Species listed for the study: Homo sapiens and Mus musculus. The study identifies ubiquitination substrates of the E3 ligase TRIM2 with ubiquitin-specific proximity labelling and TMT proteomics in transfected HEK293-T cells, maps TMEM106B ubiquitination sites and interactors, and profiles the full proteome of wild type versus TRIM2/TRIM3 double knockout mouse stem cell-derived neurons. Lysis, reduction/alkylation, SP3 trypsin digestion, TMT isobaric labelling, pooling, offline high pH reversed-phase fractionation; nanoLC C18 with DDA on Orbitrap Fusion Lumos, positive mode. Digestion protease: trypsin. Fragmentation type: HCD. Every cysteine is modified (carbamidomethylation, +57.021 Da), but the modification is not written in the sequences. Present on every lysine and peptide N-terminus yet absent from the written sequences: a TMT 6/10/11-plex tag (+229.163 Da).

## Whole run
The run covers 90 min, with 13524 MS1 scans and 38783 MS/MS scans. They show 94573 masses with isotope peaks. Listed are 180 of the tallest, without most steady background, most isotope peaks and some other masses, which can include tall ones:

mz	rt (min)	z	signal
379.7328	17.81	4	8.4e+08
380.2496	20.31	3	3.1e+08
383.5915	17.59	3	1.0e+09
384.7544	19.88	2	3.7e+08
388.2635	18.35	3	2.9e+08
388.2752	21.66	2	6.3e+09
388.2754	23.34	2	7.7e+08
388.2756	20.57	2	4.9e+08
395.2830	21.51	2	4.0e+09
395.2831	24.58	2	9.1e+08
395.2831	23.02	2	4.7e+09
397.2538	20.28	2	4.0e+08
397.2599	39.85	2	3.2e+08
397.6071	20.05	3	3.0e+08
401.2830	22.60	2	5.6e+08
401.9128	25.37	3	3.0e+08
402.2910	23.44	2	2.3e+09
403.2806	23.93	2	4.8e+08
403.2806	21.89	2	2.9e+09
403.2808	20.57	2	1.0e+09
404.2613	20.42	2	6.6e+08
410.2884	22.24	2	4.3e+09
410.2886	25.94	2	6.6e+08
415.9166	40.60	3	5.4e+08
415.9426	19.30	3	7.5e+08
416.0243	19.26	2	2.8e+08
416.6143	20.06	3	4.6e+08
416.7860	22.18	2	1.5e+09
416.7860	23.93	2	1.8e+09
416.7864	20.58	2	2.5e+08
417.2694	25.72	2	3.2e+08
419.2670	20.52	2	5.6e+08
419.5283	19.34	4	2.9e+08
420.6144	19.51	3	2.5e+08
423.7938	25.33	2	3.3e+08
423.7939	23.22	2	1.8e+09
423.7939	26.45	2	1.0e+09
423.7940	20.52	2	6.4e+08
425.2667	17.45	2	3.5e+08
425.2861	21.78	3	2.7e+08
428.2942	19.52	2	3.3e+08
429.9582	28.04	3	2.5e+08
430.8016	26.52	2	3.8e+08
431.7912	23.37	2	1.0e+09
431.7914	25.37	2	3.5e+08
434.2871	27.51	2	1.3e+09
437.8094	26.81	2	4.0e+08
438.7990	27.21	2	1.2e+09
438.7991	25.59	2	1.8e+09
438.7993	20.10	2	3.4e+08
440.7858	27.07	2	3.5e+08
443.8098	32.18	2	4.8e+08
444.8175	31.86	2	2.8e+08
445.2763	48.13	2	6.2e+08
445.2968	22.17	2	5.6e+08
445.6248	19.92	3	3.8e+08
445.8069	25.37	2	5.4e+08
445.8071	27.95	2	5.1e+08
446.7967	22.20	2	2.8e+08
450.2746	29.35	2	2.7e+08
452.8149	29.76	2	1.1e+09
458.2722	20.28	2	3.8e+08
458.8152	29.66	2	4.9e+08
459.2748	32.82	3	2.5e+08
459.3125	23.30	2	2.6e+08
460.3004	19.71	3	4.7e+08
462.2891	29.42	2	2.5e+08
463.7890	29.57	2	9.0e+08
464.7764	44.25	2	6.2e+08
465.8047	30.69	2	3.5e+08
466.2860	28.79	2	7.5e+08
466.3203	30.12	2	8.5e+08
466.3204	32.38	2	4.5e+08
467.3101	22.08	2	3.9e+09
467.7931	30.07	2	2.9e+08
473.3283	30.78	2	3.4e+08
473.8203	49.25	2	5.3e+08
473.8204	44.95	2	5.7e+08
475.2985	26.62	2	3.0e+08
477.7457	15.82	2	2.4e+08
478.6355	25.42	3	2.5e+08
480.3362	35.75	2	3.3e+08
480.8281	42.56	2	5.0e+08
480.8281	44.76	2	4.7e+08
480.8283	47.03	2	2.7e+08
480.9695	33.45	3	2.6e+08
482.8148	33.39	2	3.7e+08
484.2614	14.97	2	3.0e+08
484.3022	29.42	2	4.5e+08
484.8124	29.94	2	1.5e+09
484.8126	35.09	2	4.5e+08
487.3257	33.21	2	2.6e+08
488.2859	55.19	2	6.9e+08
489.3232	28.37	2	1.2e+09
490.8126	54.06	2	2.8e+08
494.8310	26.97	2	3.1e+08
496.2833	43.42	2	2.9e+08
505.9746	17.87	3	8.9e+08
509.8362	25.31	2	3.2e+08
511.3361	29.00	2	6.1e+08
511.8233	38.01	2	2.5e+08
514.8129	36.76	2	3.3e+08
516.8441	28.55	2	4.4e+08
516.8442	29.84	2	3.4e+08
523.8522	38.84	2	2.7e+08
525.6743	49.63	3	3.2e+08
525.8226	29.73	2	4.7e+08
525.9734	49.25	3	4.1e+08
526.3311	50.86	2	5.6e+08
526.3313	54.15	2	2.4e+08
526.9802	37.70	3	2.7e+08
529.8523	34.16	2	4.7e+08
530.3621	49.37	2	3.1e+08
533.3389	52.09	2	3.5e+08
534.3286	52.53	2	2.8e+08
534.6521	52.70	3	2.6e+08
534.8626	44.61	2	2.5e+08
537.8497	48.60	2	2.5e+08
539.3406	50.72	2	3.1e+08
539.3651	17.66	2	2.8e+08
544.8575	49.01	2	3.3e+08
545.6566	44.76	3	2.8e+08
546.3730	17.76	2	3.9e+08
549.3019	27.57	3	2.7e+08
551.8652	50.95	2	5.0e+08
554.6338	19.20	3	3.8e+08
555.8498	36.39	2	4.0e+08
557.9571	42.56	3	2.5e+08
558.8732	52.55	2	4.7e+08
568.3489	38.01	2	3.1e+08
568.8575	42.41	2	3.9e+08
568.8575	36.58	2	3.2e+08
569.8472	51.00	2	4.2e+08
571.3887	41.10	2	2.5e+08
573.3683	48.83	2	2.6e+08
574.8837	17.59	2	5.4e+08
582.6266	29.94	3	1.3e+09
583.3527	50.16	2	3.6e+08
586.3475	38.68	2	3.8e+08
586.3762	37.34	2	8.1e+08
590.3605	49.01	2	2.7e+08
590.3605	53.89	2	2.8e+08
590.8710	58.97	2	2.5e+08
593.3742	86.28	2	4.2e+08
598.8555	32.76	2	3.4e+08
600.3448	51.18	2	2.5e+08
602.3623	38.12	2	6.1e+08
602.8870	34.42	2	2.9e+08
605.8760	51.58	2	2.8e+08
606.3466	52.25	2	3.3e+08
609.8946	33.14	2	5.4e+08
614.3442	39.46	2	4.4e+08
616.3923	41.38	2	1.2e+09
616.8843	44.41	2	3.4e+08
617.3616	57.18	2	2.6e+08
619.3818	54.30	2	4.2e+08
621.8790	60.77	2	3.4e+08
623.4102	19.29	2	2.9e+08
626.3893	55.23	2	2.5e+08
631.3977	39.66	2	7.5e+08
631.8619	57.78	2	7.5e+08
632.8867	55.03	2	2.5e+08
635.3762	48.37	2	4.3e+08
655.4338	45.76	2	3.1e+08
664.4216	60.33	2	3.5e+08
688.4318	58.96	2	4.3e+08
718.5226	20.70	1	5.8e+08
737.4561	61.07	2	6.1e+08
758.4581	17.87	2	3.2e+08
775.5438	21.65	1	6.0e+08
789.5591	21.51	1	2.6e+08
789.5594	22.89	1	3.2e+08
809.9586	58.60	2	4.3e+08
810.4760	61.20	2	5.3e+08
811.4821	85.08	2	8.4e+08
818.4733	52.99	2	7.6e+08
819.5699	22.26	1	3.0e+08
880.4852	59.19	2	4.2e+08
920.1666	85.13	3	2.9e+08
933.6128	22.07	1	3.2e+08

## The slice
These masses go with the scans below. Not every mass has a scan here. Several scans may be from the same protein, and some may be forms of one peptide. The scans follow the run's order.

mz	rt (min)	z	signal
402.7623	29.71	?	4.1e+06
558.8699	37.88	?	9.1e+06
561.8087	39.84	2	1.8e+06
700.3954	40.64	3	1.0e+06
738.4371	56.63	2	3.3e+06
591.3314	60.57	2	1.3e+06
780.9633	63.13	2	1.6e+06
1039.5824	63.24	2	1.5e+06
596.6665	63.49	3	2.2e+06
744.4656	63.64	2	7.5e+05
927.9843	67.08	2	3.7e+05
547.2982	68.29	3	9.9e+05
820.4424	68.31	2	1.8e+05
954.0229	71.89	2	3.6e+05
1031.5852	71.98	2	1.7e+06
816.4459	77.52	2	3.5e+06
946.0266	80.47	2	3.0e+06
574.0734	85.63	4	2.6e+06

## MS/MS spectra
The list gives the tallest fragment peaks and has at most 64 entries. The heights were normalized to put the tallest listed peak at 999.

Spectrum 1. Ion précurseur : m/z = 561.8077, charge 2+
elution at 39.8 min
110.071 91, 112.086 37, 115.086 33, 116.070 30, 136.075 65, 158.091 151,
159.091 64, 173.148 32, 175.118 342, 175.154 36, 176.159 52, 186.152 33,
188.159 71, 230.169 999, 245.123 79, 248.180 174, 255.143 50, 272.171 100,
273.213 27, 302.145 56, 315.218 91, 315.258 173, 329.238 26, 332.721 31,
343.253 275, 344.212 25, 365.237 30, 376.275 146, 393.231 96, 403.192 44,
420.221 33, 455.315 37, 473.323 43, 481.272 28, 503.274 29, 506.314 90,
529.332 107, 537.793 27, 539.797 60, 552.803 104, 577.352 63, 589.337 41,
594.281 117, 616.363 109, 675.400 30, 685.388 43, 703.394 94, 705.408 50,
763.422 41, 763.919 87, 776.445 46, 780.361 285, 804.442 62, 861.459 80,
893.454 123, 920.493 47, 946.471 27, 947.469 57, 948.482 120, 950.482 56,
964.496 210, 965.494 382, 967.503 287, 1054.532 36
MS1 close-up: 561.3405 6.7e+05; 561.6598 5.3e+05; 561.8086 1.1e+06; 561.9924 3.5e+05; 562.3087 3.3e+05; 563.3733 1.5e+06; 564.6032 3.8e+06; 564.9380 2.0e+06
Leading candidate: LWSSTGSR 0.99
Source protein: Polyribonucleotide nucleotidyltransferase 1, mitochondrial (Pnpt1, Q8K1R3)
Marked peaks:
110.071 91 ?, 112.086 37 Imm-R-NH3, 115.086 33 ?, 116.070 30 ?, 136.075 65 ?, 158.091 151 y1-NH3,
159.091 64 Imm-W, 173.148 32 ?, 175.118 342 y1, 175.154 36 ?, 176.159 52 ?, 186.152 33 ?,
188.159 71 ?, 230.169 999 tag ion, 245.123 79 y2-NH3, 248.180 174 ?, 255.143 50 ?, 272.171 100 ?,
273.213 27 ?, 302.145 56 y3-NH3, 315.218 91 ?, 315.258 173 a1, 329.238 26 ?, 332.721 31 ?,
343.253 275 b1, 344.212 25 ?, 365.237 30 ?, 376.275 146 ?, 393.231 96 ?, 403.192 44 y4-NH3,
420.221 33 y4, 455.315 37 ?, 473.323 43 ?, 481.272 28 ?, 503.274 29 ?, 506.314 90 ?,
529.332 107 b2, 537.793 27 ?, 539.797 60 ?, 552.803 104 precursor-H2O++, 577.352 63 ?, 589.337 41 ?,
594.281 117 y6, 616.363 109 b3, 675.400 30 a4, 685.388 43 b4-H2O, 703.394 94 b4, 705.408 50 ?,
763.422 41 ?, 763.919 87 ?, 776.445 46 a5, 780.361 285 y7, 804.442 62 b5, 861.459 80 b6,
893.454 123 ?, 920.493 47 ?, 946.471 27 ?, 947.469 57 ?, 948.482 120 ?, 950.482 56 ?,
964.496 210 ?, 965.494 382 ?, 967.503 287 ?, 1054.532 36 ?

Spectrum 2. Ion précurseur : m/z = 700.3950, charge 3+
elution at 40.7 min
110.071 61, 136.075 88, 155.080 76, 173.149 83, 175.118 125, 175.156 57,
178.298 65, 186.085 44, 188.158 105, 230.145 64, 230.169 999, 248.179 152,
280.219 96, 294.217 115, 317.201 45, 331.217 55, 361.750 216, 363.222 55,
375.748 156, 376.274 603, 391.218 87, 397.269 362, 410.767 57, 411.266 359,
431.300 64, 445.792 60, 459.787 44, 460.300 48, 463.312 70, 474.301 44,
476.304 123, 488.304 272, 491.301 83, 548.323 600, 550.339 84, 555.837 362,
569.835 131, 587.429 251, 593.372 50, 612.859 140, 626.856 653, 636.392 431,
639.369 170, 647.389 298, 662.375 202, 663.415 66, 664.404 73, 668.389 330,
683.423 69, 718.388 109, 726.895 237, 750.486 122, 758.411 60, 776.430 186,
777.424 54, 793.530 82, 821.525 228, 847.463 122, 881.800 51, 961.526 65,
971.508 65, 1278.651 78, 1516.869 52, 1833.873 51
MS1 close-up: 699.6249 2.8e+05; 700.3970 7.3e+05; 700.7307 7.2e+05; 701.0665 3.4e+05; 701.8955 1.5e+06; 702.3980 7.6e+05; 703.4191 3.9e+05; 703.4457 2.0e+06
Leading candidate: KYAPGYNAEVGDK 0.99
Source protein: NADH dehydrogenase [ubiquinone] 1 alpha subcomplex subunit 10, mitochondrial (Ndufa10, Q99LC3)
Marked peaks:
110.071 61 ?, 136.075 88 Imm-Y, 155.080 76 internal PG, 173.149 83 ?, 175.118 125 ?, 175.156 57 ?,
178.298 65 ?, 186.085 44 internal NA, 188.158 105 ?, 230.145 64 ?, 230.169 999 tag ion, 248.179 152 ?,
280.219 96 ?, 294.217 115 b1++, 317.201 45 ?, 331.217 55 ?, 361.750 216 ?, 363.222 55 ?,
375.748 156 b2++, 376.274 603 y1, 391.218 87 ?, 397.269 362 ?, 410.767 57 ?, 411.266 359 b3++,
431.300 64 ?, 445.792 60 ?, 459.787 44 ?, 460.300 48 ?, 463.312 70 ?, 474.301 44 ?,
476.304 123 ?, 488.304 272 b5++, 491.301 83 y2, 548.323 600 y3, 550.339 84 ?, 555.837 362 ?,
569.835 131 b6++, 587.429 251 b1, 593.372 50 ?, 612.859 140 ?, 626.856 653 b7++, 636.392 431 ?,
639.369 170 ?, 647.389 298 y4, 662.375 202 b8++, 663.415 66 ?, 664.404 73 ?, 668.389 330 ?,
683.423 69 ?, 718.388 109 b9-NH3++, 726.895 237 b9++, 750.486 122 b2, 758.411 60 ?, 776.430 186 y5,
777.424 54 ?, 793.530 82 a3, 821.525 228 b3, 847.463 122 y6, 881.800 51 ?, 961.526 65 ?,
971.508 65 ?, 1278.651 78 y10, 1516.869 52 ?, 1833.873 51 ?

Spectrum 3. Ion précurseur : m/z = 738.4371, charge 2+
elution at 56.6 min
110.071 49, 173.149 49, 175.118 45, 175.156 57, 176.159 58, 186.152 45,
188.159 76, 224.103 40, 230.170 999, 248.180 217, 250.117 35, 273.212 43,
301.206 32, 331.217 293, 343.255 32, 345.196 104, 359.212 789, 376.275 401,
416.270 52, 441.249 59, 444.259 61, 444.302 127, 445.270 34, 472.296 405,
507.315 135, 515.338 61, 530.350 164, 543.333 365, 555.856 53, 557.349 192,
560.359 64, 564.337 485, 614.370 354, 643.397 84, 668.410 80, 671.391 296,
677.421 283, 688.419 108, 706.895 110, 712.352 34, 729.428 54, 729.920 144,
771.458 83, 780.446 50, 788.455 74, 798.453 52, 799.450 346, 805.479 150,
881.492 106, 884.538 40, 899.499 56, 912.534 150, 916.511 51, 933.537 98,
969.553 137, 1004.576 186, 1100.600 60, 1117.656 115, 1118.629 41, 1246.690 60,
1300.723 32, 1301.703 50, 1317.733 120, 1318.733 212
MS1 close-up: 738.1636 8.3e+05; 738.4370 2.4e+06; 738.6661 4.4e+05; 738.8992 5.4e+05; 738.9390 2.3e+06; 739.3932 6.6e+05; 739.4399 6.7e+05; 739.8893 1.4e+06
Leading candidate: EIAQQLGMK 0.99
Source protein: NADH dehydrogenase [ubiquinone] 1 alpha subcomplex subunit 10, mitochondrial (Ndufa10, Q99LC3)
Marked peaks:
110.071 49 ?, 173.149 49 ?, 175.118 45 ?, 175.156 57 ?, 176.159 58 ?, 186.152 45 ?,
188.159 76 ?, 224.103 40 ?, 230.170 999 tag ion, 248.180 217 ?, 250.117 35 ?, 273.212 43 ?,
301.206 32 ?, 331.217 293 a1, 343.255 32 ?, 345.196 104 ?, 359.212 789 b1, 376.275 401 y1,
416.270 52 ?, 441.249 59 ?, 444.259 61 ?, 444.302 127 a2, 445.270 34 ?, 472.296 405 b2,
507.315 135 y2, 515.338 61 a3, 530.350 164 ?, 543.333 365 b3, 555.856 53 ?, 557.349 192 ?,
560.359 64 ?, 564.337 485 y3, 614.370 354 ?, 643.397 84 a4, 668.410 80 ?, 671.391 296 b4,
677.421 283 y4, 688.419 108 ?, 706.895 110 ?, 712.352 34 ?, 729.428 54 precursor-H2O++, 729.920 144 precursor-NH3++,
771.458 83 a5, 780.446 50 ?, 788.455 74 y5-NH3, 798.453 52 ?, 799.450 346 b5, 805.479 150 y5,
881.492 106 ?, 884.538 40 a6, 899.499 56 ?, 912.534 150 b6, 916.511 51 y6-NH3, 933.537 98 y6,
969.553 137 b7, 1004.576 186 y7, 1100.600 60 b8, 1117.656 115 y8, 1118.629 41 ?, 1246.690 60 ?,
1300.723 32 ?, 1301.703 50 ?, 1317.733 120 ?, 1318.733 212 ?

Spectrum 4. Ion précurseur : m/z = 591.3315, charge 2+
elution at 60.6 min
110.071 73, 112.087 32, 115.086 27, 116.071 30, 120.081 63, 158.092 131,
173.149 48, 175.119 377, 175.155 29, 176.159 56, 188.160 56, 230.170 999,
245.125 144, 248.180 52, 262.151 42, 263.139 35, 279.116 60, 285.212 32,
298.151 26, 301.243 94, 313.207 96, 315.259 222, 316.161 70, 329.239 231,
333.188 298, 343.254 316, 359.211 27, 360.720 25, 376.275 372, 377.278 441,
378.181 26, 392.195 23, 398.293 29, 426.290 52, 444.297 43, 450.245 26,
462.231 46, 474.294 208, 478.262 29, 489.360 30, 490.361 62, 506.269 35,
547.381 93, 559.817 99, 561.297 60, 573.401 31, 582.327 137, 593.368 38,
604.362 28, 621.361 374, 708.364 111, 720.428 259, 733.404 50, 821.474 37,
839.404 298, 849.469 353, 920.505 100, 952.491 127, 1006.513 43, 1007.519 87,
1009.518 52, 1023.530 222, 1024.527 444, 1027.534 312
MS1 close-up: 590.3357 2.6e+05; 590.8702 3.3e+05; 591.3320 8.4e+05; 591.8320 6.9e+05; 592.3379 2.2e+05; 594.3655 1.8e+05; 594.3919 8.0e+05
Leading candidate: IMFVEASR 0.99
Source protein: Lon protease homolog 2, peroxisomal (Lonp2, Q9DBN5)
Marked peaks:
110.071 73 ?, 112.087 32 Imm-R-NH3, 115.086 27 ?, 116.071 30 ?, 120.081 63 Imm-F, 158.092 131 y1-NH3,
173.149 48 ?, 175.119 377 y1, 175.155 29 ?, 176.159 56 ?, 188.160 56 ?, 230.170 999 tag ion,
245.125 144 y2-NH3, 248.180 52 ?, 262.151 42 y2, 263.139 35 ?, 279.116 60 internal MF, 285.212 32 ?,
298.151 26 ?, 301.243 94 ?, 313.207 96 ?, 315.259 222 a1, 316.161 70 y3-NH3, 329.239 231 ?,
333.188 298 y3, 343.254 316 b1, 359.211 27 ?, 360.720 25 ?, 376.275 372 ?, 377.278 441 ?,
378.181 26 internal MFV, 392.195 23 ?, 398.293 29 ?, 426.290 52 ?, 444.297 43 ?, 450.245 26 ?,
462.231 46 y4, 474.294 208 b2, 478.262 29 ?, 489.360 30 ?, 490.361 62 ?, 506.269 35 ?,
547.381 93 ?, 559.817 99 ?, 561.297 60 y5, 573.401 31 ?, 582.327 137 precursor-H2O++, 593.368 38 a3,
604.362 28 ?, 621.361 374 b3, 708.364 111 y6, 720.428 259 b4, 733.404 50 ?, 821.474 37 a5,
839.404 298 y7, 849.469 353 b5, 920.505 100 b6, 952.491 127 ?, 1006.513 43 ?, 1007.519 87 ?,
1009.518 52 ?, 1023.530 222 ?, 1024.527 444 ?, 1027.534 312 ?

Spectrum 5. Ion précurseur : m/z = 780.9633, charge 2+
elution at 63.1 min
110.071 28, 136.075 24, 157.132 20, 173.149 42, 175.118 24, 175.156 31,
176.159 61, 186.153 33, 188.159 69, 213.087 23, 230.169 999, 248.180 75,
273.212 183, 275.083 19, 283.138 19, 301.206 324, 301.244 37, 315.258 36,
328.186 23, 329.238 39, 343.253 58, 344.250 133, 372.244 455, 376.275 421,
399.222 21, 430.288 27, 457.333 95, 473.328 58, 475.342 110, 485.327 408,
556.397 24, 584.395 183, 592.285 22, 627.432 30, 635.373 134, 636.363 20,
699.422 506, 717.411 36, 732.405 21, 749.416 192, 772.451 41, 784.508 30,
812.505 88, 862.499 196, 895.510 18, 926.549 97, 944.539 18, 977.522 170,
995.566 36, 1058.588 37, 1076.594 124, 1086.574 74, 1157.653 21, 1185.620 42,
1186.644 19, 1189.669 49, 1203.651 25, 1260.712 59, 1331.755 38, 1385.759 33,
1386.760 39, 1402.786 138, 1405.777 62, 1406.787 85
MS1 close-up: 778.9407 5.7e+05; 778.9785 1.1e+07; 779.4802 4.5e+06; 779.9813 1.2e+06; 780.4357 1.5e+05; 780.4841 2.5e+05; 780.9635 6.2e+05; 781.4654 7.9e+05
Leading candidate: AALVDINCVK 0.99
Source protein: Long-chain-fatty-acid--CoA ligase 4 (Acsl4, Q9QUJ7)
Marked peaks:
110.071 28 ?, 136.075 24 ?, 157.132 20 ?, 173.149 42 ?, 175.118 24 ?, 175.156 31 ?,
176.159 61 ?, 186.153 33 ?, 188.159 69 ?, 213.087 23 ?, 230.169 999 tag ion, 248.180 75 ?,
273.212 183 a1, 275.083 19 ?, 283.138 19 ?, 301.206 324 b1, 301.244 37 ?, 315.258 36 ?,
328.186 23 internal LVD, 329.238 39 ?, 343.253 58 ?, 344.250 133 a2, 372.244 455 b2, 376.275 421 y1,
399.222 21 internal ALVD, 430.288 27 ?, 457.333 95 a3, 473.328 58 ?, 475.342 110 y2, 485.327 408 b3,
556.397 24 a4, 584.395 183 b4, 592.285 22 ?, 627.432 30 ?, 635.373 134 y3, 636.363 20 ?,
699.422 506 b5, 717.411 36 ?, 732.405 21 ?, 749.416 192 y4, 772.451 41 precursor-NH3++, 784.508 30 a6,
812.505 88 b6, 862.499 196 y5, 895.510 18 ?, 926.549 97 b7, 944.539 18 ?, 977.522 170 y6,
995.566 36 ?, 1058.588 37 y7-H2O, 1076.594 124 y7, 1086.574 74 b8, 1157.653 21 ?, 1185.620 42 ?,
1186.644 19 ?, 1189.669 49 y8, 1203.651 25 ?, 1260.712 59 y9, 1331.755 38 ?, 1385.759 33 ?,
1386.760 39 ?, 1402.786 138 ?, 1405.777 62 ?, 1406.787 85 ?

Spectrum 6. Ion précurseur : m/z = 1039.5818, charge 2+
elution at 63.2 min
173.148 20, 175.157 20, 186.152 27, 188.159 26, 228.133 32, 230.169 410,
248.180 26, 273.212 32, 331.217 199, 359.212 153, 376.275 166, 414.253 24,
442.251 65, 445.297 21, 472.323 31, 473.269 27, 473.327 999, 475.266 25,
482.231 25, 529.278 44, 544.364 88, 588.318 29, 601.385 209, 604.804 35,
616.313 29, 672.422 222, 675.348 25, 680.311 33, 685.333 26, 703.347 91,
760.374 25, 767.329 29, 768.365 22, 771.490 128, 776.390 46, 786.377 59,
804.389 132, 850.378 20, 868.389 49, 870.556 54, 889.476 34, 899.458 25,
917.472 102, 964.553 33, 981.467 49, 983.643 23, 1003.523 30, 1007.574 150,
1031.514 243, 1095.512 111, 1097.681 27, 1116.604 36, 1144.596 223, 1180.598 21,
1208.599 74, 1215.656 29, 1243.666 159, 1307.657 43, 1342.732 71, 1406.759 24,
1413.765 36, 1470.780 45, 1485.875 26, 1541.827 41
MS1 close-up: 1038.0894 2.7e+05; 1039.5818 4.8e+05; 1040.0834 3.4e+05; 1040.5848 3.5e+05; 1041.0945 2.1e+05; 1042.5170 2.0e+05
Leading candidate: EM(ox)SSSTLNLVVAGAPK 0.99
Source protein: Polyribonucleotide nucleotidyltransferase 1, mitochondrial (Pnpt1, Q8K1R3)
Marked peaks:
173.148 20 ?, 175.157 20 ?, 186.152 27 ?, 188.159 26 ?, 228.133 32 internal LN, 230.169 410 tag ion,
248.180 26 ?, 273.212 32 ?, 331.217 199 a1, 359.212 153 b1, 376.275 166 y1, 414.253 24 ?,
442.251 65 b2-CH4SO, 445.297 21 ?, 472.323 31 ?, 473.269 27 ?, 473.327 999 y2, 475.266 25 ?,
482.231 25 ?, 529.278 44 b3-CH4SO, 544.364 88 y3, 588.318 29 ?, 601.385 209 y4, 604.804 35 ?,
616.313 29 b4-CH4SO, 672.422 222 y5, 675.348 25 ?, 680.311 33 b4, 685.333 26 ?, 703.347 91 b5-CH4SO,
760.374 25 ?, 767.329 29 ?, 768.365 22 ?, 771.490 128 y6, 776.390 46 ?, 786.377 59 ?,
804.389 132 b6-CH4SO, 850.378 20 b6-H2O, 868.389 49 b6, 870.556 54 y7, 889.476 34 ?, 899.458 25 ?,
917.472 102 b7-CH4SO, 964.553 33 ?, 981.467 49 b7, 983.643 23 y8, 1003.523 30 ?, 1007.574 150 precursor-CH4SO++,
1031.514 243 b8-CH4SO, 1095.512 111 b8, 1097.681 27 y9, 1116.604 36 ?, 1144.596 223 b9-CH4SO, 1180.598 21 a9,
1208.599 74 b9, 1215.656 29 ?, 1243.666 159 b10-CH4SO, 1307.657 43 b10, 1342.732 71 b11-CH4SO, 1406.759 24 ?,
1413.765 36 b12-CH4SO, 1470.780 45 ?, 1485.875 26 y13, 1541.827 41 b14-CH4SO

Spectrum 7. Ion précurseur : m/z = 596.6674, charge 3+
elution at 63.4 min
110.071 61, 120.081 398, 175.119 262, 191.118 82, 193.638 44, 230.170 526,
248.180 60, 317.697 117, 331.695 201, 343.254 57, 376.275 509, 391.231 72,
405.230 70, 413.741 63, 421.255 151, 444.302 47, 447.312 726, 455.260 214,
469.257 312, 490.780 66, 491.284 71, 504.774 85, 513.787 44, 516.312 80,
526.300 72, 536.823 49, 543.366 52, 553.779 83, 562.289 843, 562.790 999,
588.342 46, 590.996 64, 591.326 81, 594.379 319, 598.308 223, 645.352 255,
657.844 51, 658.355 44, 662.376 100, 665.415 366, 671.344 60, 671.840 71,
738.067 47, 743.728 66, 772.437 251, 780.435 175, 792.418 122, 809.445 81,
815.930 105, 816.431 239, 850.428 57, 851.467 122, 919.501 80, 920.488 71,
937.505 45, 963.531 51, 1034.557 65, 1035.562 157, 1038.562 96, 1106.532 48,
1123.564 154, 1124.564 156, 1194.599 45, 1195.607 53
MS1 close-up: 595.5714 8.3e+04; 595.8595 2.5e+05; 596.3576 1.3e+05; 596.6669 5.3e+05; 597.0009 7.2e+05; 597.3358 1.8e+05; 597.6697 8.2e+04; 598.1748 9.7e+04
Leading candidate: RFEFQADAFAK 0.99
Source protein: CAAX prenyl protease 1 homolog (Zmpste24, Q80W54)
Marked peaks:
110.071 61 ?, 120.081 398 Imm-F, 175.119 262 ?, 191.118 82 ?, 193.638 44 b1++, 230.170 526 tag ion,
248.180 60 ?, 317.697 117 ?, 331.695 201 b3++, 343.254 57 ?, 376.275 509 y1, 391.231 72 ?,
405.230 70 b4++, 413.741 63 ?, 421.255 151 ?, 444.302 47 ?, 447.312 726 y2, 455.260 214 ?,
469.257 312 b5++, 490.780 66 ?, 491.284 71 ?, 504.774 85 b6++, 513.787 44 ?, 516.312 80 b2-NH3,
526.300 72 ?, 536.823 49 ?, 543.366 52 ?, 553.779 83 b7-NH3++, 562.289 843 b7++, 562.790 999 b7++ M+1,
588.342 46 ?, 590.996 64 precursor-NH3+++, 591.326 81 precursor-NH3+++ M+1, 594.379 319 y3, 598.308 223 ?, 645.352 255 b3-NH3,
657.844 51 ?, 658.355 44 ?, 662.376 100 b3, 665.415 366 y4, 671.344 60 b9++, 671.840 71 b9++ M+1,
738.067 47 ?, 743.728 66 ?, 772.437 251 ?, 780.435 175 y5, 792.418 122 b4-NH3, 809.445 81 b4,
815.930 105 ?, 816.431 239 ?, 850.428 57 ?, 851.467 122 y6, 919.501 80 b5-H2O, 920.488 71 b5-NH3,
937.505 45 b5, 963.531 51 ?, 1034.557 65 ?, 1035.562 157 ?, 1038.562 96 ?, 1106.532 48 b7-NH3,
1123.564 154 b7, 1124.564 156 b7 M+1, 1194.599 45 b8, 1195.607 53 b8 M+1

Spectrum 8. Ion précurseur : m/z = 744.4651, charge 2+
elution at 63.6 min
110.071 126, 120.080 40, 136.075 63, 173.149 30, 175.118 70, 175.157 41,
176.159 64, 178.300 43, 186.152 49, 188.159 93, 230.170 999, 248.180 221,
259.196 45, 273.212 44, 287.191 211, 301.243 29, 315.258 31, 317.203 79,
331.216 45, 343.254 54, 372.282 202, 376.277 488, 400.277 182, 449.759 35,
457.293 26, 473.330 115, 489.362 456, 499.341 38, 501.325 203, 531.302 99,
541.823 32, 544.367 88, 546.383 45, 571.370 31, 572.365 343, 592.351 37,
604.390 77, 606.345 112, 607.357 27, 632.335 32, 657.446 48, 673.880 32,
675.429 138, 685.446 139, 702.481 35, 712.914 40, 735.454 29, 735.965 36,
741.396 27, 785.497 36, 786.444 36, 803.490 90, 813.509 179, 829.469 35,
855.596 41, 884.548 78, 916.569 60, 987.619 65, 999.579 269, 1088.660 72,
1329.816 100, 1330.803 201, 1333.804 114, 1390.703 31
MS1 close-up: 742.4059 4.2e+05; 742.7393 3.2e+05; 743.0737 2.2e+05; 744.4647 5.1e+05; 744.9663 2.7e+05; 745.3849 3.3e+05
Leading candidate: GITALQADIK 0.99
Source protein: Polyribonucleotide nucleotidyltransferase 1, mitochondrial (Pnpt1, Q8K1R3)
Marked peaks:
110.071 126 ?, 120.080 40 ?, 136.075 63 ?, 173.149 30 ?, 175.118 70 ?, 175.157 41 ?,
176.159 64 ?, 178.300 43 ?, 186.152 49 ?, 188.159 93 ?, 230.170 999 tag ion, 248.180 221 ?,
259.196 45 a1, 273.212 44 ?, 287.191 211 b1, 301.243 29 ?, 315.258 31 ?, 317.203 79 ?,
331.216 45 ?, 343.254 54 ?, 372.282 202 a2, 376.277 488 y1, 400.277 182 b2, 449.759 35 ?,
457.293 26 ?, 473.330 115 a3, 489.362 456 y2, 499.341 38 ?, 501.325 203 b3, 531.302 99 ?,
541.823 32 ?, 544.367 88 a4, 546.383 45 ?, 571.370 31 ?, 572.365 343 b4, 592.351 37 ?,
604.390 77 y3, 606.345 112 ?, 607.357 27 ?, 632.335 32 ?, 657.446 48 ?, 673.880 32 ?,
675.429 138 y4, 685.446 139 b5, 702.481 35 ?, 712.914 40 ?, 735.454 29 precursor-H2O++, 735.965 36 precursor-NH3++,
741.396 27 ?, 785.497 36 ?, 786.444 36 ?, 803.490 90 y5, 813.509 179 b6, 829.469 35 ?,
855.596 41 ?, 884.548 78 b7, 916.569 60 y6, 987.619 65 y7, 999.579 269 b8, 1088.660 72 y8,
1329.816 100 ?, 1330.803 201 ?, 1333.804 114 ?, 1390.703 31 ?

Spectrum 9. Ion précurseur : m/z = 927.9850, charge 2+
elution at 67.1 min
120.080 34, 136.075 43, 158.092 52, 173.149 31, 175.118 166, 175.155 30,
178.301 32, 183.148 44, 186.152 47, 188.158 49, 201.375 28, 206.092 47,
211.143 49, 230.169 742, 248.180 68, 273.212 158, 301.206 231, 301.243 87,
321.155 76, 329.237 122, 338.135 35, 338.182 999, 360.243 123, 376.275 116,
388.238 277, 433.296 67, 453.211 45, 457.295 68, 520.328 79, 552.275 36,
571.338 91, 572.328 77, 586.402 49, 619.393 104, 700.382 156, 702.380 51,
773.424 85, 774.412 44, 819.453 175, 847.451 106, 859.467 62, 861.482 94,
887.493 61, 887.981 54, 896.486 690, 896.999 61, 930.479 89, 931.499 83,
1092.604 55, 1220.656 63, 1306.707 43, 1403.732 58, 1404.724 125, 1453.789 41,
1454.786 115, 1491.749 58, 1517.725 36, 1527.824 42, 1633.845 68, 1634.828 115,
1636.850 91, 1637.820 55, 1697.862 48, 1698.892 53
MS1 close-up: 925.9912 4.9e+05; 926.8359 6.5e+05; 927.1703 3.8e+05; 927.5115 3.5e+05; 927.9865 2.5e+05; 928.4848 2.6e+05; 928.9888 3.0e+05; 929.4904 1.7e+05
Leading candidate: ASPSQFM(ox)PLVVDYR 0.99
Source protein: Polyribonucleotide nucleotidyltransferase 1, mitochondrial (Pnpt1, Q8K1R3)
Marked peaks:
120.080 34 Imm-F, 136.075 43 Imm-Y, 158.092 52 y1-NH3, 173.149 31 ?, 175.118 166 y1, 175.155 30 ?,
178.301 32 ?, 183.148 44 ?, 186.152 47 ?, 188.158 49 ?, 201.375 28 ?, 206.092 47 ?,
211.143 49 ?, 230.169 742 tag ion, 248.180 68 ?, 273.212 158 a1, 301.206 231 b1, 301.243 87 ?,
321.155 76 y2-NH3, 329.237 122 ?, 338.135 35 ?, 338.182 999 y2, 360.243 123 a2, 376.275 116 ?,
388.238 277 b2, 433.296 67 ?, 453.211 45 y3, 457.295 68 a3, 520.328 79 ?, 552.275 36 y4,
571.338 91 ?, 572.328 77 b4, 586.402 49 ?, 619.393 104 ?, 700.382 156 b5, 702.380 51 ?,
773.424 85 ?, 774.412 44 ?, 819.453 175 a6, 847.451 106 b6, 859.467 62 ?, 861.482 94 y7,
887.493 61 ?, 887.981 54 ?, 896.486 690 ?, 896.999 61 ?, 930.479 89 ?, 931.499 83 ?,
1092.604 55 ?, 1220.656 63 ?, 1306.707 43 ?, 1403.732 58 y12-CH4SO, 1404.724 125 ?, 1453.789 41 b12-CH4SO,
1454.786 115 ?, 1491.749 58 ?, 1517.725 36 ?, 1527.824 42 ?, 1633.845 68 ?, 1634.828 115 ?,
1636.850 91 ?, 1637.820 55 ?, 1697.862 48 ?, 1698.892 53 ?

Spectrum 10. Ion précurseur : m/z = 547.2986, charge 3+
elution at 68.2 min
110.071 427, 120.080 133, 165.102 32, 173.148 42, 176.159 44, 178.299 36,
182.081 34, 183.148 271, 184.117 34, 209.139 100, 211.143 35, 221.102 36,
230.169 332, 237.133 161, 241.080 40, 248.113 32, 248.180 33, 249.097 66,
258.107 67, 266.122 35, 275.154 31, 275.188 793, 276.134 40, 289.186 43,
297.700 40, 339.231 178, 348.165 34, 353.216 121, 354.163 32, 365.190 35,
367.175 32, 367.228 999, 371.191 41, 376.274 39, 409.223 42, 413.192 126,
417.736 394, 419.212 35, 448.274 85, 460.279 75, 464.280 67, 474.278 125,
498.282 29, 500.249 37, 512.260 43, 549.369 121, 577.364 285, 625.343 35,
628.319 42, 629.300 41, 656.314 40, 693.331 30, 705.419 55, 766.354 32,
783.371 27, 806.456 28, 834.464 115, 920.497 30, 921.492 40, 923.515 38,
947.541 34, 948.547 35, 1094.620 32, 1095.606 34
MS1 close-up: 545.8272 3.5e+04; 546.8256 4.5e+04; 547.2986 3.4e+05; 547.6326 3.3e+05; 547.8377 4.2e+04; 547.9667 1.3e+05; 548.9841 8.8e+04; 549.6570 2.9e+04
Leading candidate: HPIQEIFQHVY 0.99
Source protein: Sphingomyelin phosphodiesterase 2 (Smpd2, O70572)
Marked peaks:
110.071 427 Imm-H, 120.080 133 Imm-F, 165.102 32 ?, 173.148 42 ?, 176.159 44 ?, 178.299 36 ?,
182.081 34 y1, 183.148 271 internal PI-CO, 184.117 34 b1++, 209.139 100 internal HV-CO, 211.143 35 internal PI, 221.102 36 ?,
230.169 332 tag ion, 237.133 161 internal HV, 241.080 40 ?, 248.113 32 ?, 248.180 33 ?, 249.097 66 ?,
258.107 67 internal QE, 266.122 35 internal QH, 275.154 31 ?, 275.188 793 ?, 276.134 40 internal FQ, 289.186 43 b3++,
297.700 40 ?, 339.231 178 a1, 348.165 34 ?, 353.216 121 b4++, 354.163 32 ?, 365.190 35 internal QHV,
367.175 32 ?, 367.228 999 b1, 371.191 41 internal IQE, 376.274 39 ?, 409.223 42 b5-NH3++, 413.192 126 internal FQH,
417.736 394 b5++, 419.212 35 ?, 448.274 85 ?, 460.279 75 ?, 464.280 67 b2, 474.278 125 b6++,
498.282 29 ?, 500.249 37 ?, 512.260 43 internal FQHV, 549.369 121 a3, 577.364 285 b3, 625.343 35 ?,
628.319 42 y10-H2O++, 629.300 41 ?, 656.314 40 ?, 693.331 30 y5, 705.419 55 b4, 766.354 32 ?,
783.371 27 ?, 806.456 28 ?, 834.464 115 b5, 920.497 30 ?, 921.492 40 ?, 923.515 38 ?,
947.541 34 b6, 948.547 35 b6 M+1, 1094.620 32 b7, 1095.606 34 ?

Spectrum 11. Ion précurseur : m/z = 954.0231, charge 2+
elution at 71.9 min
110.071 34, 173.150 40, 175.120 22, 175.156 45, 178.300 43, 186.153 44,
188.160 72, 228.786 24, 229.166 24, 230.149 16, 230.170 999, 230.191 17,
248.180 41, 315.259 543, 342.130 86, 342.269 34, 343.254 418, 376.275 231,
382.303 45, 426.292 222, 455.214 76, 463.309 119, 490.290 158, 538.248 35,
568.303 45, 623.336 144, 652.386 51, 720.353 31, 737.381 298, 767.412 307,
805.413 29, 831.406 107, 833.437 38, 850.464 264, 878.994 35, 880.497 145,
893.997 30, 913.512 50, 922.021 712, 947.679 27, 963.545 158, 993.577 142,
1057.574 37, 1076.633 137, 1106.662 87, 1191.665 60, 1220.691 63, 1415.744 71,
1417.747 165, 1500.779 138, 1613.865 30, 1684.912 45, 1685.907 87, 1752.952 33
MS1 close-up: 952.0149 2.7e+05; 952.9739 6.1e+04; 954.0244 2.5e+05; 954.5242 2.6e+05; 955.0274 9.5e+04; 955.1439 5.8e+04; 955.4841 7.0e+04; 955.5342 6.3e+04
Leading candidate: IM(ox)PEDIIINCSK 0.99
Source protein: DNA topoisomerase 1 (Top1, Q04750)
Marked peaks:
110.071 34 ?, 173.150 40 ?, 175.120 22 ?, 175.156 45 ?, 178.300 43 ?, 186.153 44 ?,
188.160 72 ?, 228.786 24 ?, 229.166 24 ?, 230.149 16 ?, 230.170 999 tag ion, 230.191 17 ?,
248.180 41 ?, 315.259 543 a1, 342.130 86 internal PED, 342.269 34 ?, 343.254 418 b1, 376.275 231 y1,
382.303 45 ?, 426.292 222 b2-CH4SO, 455.214 76 internal PEDI, 463.309 119 y2, 490.290 158 b2, 538.248 35 ?,
568.303 45 ?, 623.336 144 y3, 652.386 51 b4-CH4SO, 720.353 31 y4-NH3, 737.381 298 y4, 767.412 307 b5-CH4SO,
805.413 29 ?, 831.406 107 b5, 833.437 38 y5-NH3, 850.464 264 y5, 878.994 35 ?, 880.497 145 b6-CH4SO,
893.997 30 ?, 913.512 50 ?, 922.021 712 precursor-CH4SO++, 947.679 27 ?, 963.545 158 y6, 993.577 142 b7-CH4SO,
1057.574 37 b7, 1076.633 137 y7, 1106.662 87 b8-CH4SO, 1191.665 60 y8, 1220.691 63 ?, 1415.744 71 ?,
1417.747 165 y10, 1500.779 138 ?, 1613.865 30 ?, 1684.912 45 ?, 1685.907 87 ?, 1752.952 33 ?

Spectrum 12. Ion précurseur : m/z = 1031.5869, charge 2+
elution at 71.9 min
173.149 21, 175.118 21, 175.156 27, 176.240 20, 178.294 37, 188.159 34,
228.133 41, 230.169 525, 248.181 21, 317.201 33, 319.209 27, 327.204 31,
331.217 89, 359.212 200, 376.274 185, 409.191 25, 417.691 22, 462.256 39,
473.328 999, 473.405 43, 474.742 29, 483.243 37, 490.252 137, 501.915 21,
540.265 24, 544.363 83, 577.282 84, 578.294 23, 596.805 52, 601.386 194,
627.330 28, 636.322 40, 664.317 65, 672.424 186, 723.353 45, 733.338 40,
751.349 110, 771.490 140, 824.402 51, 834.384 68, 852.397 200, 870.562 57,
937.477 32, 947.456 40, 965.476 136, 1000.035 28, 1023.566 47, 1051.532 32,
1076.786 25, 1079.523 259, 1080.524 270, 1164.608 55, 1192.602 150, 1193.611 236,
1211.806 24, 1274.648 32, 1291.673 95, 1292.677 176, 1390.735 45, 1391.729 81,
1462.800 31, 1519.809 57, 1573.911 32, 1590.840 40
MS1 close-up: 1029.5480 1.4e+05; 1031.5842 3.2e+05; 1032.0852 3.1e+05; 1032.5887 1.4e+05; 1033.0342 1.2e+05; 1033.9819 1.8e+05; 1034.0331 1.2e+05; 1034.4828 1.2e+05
Against scan 6, this peptide measures about 15.99 Da lighter. Recurring here: that scan's b1, y1, y2, y3, y4, y5, y6 and y7. Shifted by that mass: scan 6's b4 to 664.32, b6 to 852.40, b7 to 965.48, b8 to 1079.52, b9 to 1192.60.
Leading candidate: EMSSSTLNLVVAGAPK 0.99
Source protein: Polyribonucleotide nucleotidyltransferase 1, mitochondrial (Pnpt1, Q8K1R3)
Marked peaks:
173.149 21 ?, 175.118 21 ?, 175.156 27 ?, 176.240 20 ?, 178.294 37 ?, 188.159 34 ?,
228.133 41 internal LN, 230.169 525 tag ion, 248.181 21 ?, 317.201 33 ?, 319.209 27 ?, 327.204 31 internal NLV,
331.217 89 a1, 359.212 200 b1, 376.274 185 y1, 409.191 25 ?, 417.691 22 ?, 462.256 39 a2,
473.328 999 y2, 473.405 43 ?, 474.742 29 ?, 483.243 37 ?, 490.252 137 b2, 501.915 21 ?,
540.265 24 ?, 544.363 83 y3, 577.282 84 b3, 578.294 23 ?, 596.805 52 ?, 601.386 194 y4,
627.330 28 ?, 636.322 40 a4, 664.317 65 b4, 672.424 186 y5, 723.353 45 a5, 733.338 40 b5-H2O,
751.349 110 b5, 771.490 140 y6, 824.402 51 a6, 834.384 68 b6-H2O, 852.397 200 b6, 870.562 57 y7,
937.477 32 ?, 947.456 40 ?, 965.476 136 b7, 1000.035 28 ?, 1023.566 47 ?, 1051.532 32 a8,
1076.786 25 ?, 1079.523 259 b8, 1080.524 270 b8 M+1, 1164.608 55 a9, 1192.602 150 b9, 1193.611 236 ?,
1211.806 24 ?, 1274.648 32 b10-NH3, 1291.673 95 b10, 1292.677 176 ?, 1390.735 45 b11, 1391.729 81 ?,
1462.800 31 ?, 1519.809 57 ?, 1573.911 32 ?, 1590.840 40 ?

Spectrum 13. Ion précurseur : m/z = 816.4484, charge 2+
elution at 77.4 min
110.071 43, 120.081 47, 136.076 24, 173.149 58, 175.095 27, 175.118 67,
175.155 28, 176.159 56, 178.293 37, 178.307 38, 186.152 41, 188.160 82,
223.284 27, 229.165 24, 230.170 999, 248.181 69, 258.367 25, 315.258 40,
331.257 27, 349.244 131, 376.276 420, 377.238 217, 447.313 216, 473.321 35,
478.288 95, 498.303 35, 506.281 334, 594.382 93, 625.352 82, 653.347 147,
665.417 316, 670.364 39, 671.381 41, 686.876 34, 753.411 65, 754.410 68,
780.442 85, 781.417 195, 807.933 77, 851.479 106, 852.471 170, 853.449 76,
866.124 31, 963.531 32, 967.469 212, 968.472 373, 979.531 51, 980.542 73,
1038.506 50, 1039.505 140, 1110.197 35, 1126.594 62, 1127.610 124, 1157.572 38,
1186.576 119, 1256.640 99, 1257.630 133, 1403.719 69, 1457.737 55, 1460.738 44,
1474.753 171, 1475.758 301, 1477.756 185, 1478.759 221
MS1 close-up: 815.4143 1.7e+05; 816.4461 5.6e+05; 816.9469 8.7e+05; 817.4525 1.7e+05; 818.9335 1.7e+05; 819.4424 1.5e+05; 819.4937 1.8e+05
Relative to scan 7, the neutral mass is about 156.10 Da lighter. Shared peaks include that scan's y1, y2, y3, y4, y5 and y6. Moved by the same mass: that scan's b3 to 506.28 (b2 here), b4 to 653.35 (b3 here), b5 to 781.42 (b4 here), b7 to 967.47 (b6 here), b8 to 1038.51 (b7 here).
Leading candidate: FEFQADAFAK 0.99
Source protein: CAAX prenyl protease 1 homolog (Zmpste24, Q80W54)
Marked peaks:
110.071 43 ?, 120.081 47 Imm-F, 136.076 24 ?, 173.149 58 ?, 175.095 27 ?, 175.118 67 ?,
175.155 28 ?, 176.159 56 ?, 178.293 37 ?, 178.307 38 ?, 186.152 41 ?, 188.160 82 ?,
223.284 27 ?, 229.165 24 ?, 230.170 999 tag ion, 248.181 69 ?, 258.367 25 ?, 315.258 40 ?,
331.257 27 ?, 349.244 131 a1, 376.276 420 y1, 377.238 217 b1, 447.313 216 y2, 473.321 35 ?,
478.288 95 a2, 498.303 35 ?, 506.281 334 b2, 594.382 93 y3, 625.352 82 a3, 653.347 147 b3,
665.417 316 y4, 670.364 39 ?, 671.381 41 ?, 686.876 34 ?, 753.411 65 a4, 754.410 68 ?,
780.442 85 y5, 781.417 195 b4, 807.933 77 precursor-NH3++, 851.479 106 y6, 852.471 170 ?, 853.449 76 ?,
866.124 31 ?, 963.531 32 ?, 967.469 212 b6, 968.472 373 ?, 979.531 51 y7, 980.542 73 ?,
1038.506 50 b7, 1039.505 140 ?, 1110.197 35 ?, 1126.594 62 y8, 1127.610 124 ?, 1157.572 38 ?,
1186.576 119 ?, 1256.640 99 ?, 1257.630 133 ?, 1403.719 69 ?, 1457.737 55 ?, 1460.738 44 ?,
1474.753 171 ?, 1475.758 301 ?, 1477.756 185 ?, 1478.759 221 ?

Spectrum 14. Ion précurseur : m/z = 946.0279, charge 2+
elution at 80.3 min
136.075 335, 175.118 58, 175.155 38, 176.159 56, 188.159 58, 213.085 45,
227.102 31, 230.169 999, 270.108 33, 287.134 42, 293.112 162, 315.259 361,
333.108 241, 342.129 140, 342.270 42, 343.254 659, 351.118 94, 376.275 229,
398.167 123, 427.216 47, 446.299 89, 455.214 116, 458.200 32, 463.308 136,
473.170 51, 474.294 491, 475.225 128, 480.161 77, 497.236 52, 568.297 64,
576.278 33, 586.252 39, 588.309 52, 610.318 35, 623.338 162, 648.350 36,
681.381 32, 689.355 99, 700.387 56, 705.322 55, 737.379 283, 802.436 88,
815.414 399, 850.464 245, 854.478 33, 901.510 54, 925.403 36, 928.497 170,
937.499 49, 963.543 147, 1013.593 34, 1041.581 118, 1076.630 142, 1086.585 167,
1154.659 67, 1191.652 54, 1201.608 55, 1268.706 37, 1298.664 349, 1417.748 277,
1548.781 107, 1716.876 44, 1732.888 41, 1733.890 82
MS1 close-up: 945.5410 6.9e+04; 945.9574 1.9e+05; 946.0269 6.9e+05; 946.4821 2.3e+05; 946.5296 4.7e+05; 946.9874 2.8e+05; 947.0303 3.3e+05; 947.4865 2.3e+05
Against scan 11, the neutral mass is about 15.99 Da lighter. Shared peaks include scan 11's y2, y3, y4, y5, y6, y7, y8 and y10. Moved by the same mass: scan 11's b2 to 474.29, b5 to 815.41, b7 to 1041.58.
Leading candidate: IMPEDIIINCSK 0.99
Source protein: DNA topoisomerase 1 (Top1, Q04750)
Marked peaks:
136.075 335 ?, 175.118 58 ?, 175.155 38 ?, 176.159 56 ?, 188.159 58 ?, 213.085 45 ?,
227.102 31 internal PE, 230.169 999 tag ion, 270.108 33 ?, 287.134 42 ?, 293.112 162 ?, 315.259 361 a1,
333.108 241 ?, 342.129 140 internal PED, 342.270 42 ?, 343.254 659 b1, 351.118 94 ?, 376.275 229 y1,
398.167 123 ?, 427.216 47 ?, 446.299 89 a2, 455.214 116 internal PEDI, 458.200 32 ?, 463.308 136 y2,
473.170 51 internal MPED, 474.294 491 b2, 475.225 128 ?, 480.161 77 ?, 497.236 52 ?, 568.297 64 internal PEDII,
576.278 33 ?, 586.252 39 ?, 588.309 52 ?, 610.318 35 ?, 623.338 162 y3, 648.350 36 ?,
681.381 32 internal PEDIII, 689.355 99 ?, 700.387 56 b4, 705.322 55 ?, 737.379 283 y4, 802.436 88 ?,
815.414 399 b5, 850.464 245 y5, 854.478 33 ?, 901.510 54 ?, 925.403 36 ?, 928.497 170 b6,
937.499 49 precursor-NH3++, 963.543 147 y6, 1013.593 34 a7, 1041.581 118 b7, 1076.630 142 y7, 1086.585 167 ?,
1154.659 67 b8, 1191.652 54 y8, 1201.608 55 ?, 1268.706 37 b9, 1298.664 349 ?, 1417.748 277 y10,
1548.781 107 y11, 1716.876 44 ?, 1732.888 41 ?, 1733.890 82 ?

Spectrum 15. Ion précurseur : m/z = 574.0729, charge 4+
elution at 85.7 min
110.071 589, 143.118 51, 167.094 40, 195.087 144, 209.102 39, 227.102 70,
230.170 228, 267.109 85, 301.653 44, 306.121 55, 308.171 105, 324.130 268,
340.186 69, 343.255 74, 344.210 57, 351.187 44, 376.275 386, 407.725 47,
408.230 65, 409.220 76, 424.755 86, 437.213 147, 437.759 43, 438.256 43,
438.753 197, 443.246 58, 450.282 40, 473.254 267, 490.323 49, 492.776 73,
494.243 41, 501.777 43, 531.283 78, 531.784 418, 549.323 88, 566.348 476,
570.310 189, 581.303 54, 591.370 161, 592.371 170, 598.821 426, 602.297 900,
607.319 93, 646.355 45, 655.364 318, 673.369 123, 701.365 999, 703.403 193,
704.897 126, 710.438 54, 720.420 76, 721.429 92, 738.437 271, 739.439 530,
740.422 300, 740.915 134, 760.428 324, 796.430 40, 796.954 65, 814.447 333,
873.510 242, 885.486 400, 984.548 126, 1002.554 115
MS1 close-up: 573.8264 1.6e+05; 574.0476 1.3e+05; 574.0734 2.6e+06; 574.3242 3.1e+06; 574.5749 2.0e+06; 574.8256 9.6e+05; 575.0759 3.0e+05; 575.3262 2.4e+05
Leading candidate: NEEVLAVLGHELGHW(kyn)K 0.90
Source protein: CAAX prenyl protease 1 homolog (Zmpste24, Q80W54)
Marked peaks:
110.071 589 Imm-H, 143.118 51 ?, 167.094 40 internal GH-CO, 195.087 144 internal GH, 209.102 39 ?, 227.102 70 ?,
230.170 228 tag ion, 267.109 85 internal HE, 301.653 44 ?, 306.121 55 internal GHE-H2O, 308.171 105 internal LGH, 324.130 268 internal GHE,
340.186 69 ?, 343.255 74 ?, 344.210 57 b1, 351.187 44 ?, 376.275 386 y1, 407.725 47 ?,
408.230 65 ?, 409.220 76 ?, 424.755 86 ?, 437.213 147 internal LGHE, 437.759 43 ?, 438.256 43 ?,
438.753 197 ?, 443.246 58 ?, 450.282 40 ?, 473.254 267 b2, 490.323 49 ?, 492.776 73 y6-H2O++,
494.243 41 ?, 501.777 43 y6++, 531.283 78 ?, 531.784 418 ?, 549.323 88 y2-NH3, 566.348 476 y2,
570.310 189 y7++, 581.303 54 ?, 591.370 161 ?, 592.371 170 ?, 598.821 426 y8++, 602.297 900 b3,
607.319 93 ?, 646.355 45 ?, 655.364 318 y9++, 673.369 123 a4, 701.365 999 b4, 703.403 193 y3,
704.897 126 y10++, 710.438 54 ?, 720.420 76 ?, 721.429 92 ?, 738.437 271 ?, 739.439 530 ?,
740.422 300 y11++, 740.915 134 ?, 760.428 324 y4, 796.430 40 b5-H2O, 796.954 65 y12++, 814.447 333 b5,
873.510 242 y5, 885.486 400 b6, 984.548 126 b7, 1002.554 115 y6

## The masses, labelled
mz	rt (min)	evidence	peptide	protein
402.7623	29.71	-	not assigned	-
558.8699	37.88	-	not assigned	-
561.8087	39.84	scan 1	LWSSTGSR	Pnpt1
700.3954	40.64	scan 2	KYAPGYNAEVGDK	Ndufa10
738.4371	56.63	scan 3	EIAQQLGMK	Ndufa10
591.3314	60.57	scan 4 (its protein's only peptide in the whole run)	IMFVEASR	Lonp2 (rests on one peptide)
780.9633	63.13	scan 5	AALVDINCVK	Acsl4
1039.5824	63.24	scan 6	EM(ox)SSSTLNLVVAGAPK	Pnpt1
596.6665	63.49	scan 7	RFEFQADAFAK	Zmpste24
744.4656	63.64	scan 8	GITALQADIK	Pnpt1
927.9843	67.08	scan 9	ASPSQFM(ox)PLVVDYR	Pnpt1
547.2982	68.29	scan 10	HPIQEIFQHVY	Smpd2
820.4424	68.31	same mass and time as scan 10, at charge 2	HPIQEIFQHVY	Smpd2
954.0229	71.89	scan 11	IM(ox)PEDIIINCSK	Top1
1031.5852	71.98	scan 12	EMSSSTLNLVVAGAPK	Pnpt1
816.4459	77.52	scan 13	FEFQADAFAK	Zmpste24
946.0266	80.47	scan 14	IMPEDIIINCSK	Top1
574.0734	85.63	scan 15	NEEVLAVLGHELGHW(kyn)K	Zmpste24

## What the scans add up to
- Scans 1, 6, 8, 9 and 12: 4 peptides of Polyribonucleotide nucleotidyltransferase 1, mitochondrial (Pnpt1, Q8K1R3). These scans cover residues 38-45, 90-103, 208-223 and 553-562 of its 783 residues.
- Scans 2 and 3: 2 peptides of NADH dehydrogenase [ubiquinone] 1 alpha subcomplex subunit 10, mitochondrial (Ndufa10, Q99LC3). These scans cover residues 76-84 and 338-350 of its 355 residues.
- Scans 7, 13 and 15: 3 peptides of CAAX prenyl protease 1 homolog (Zmpste24, Q80W54). These scans cover residues 326-341 and 413-423 of its 475 residues.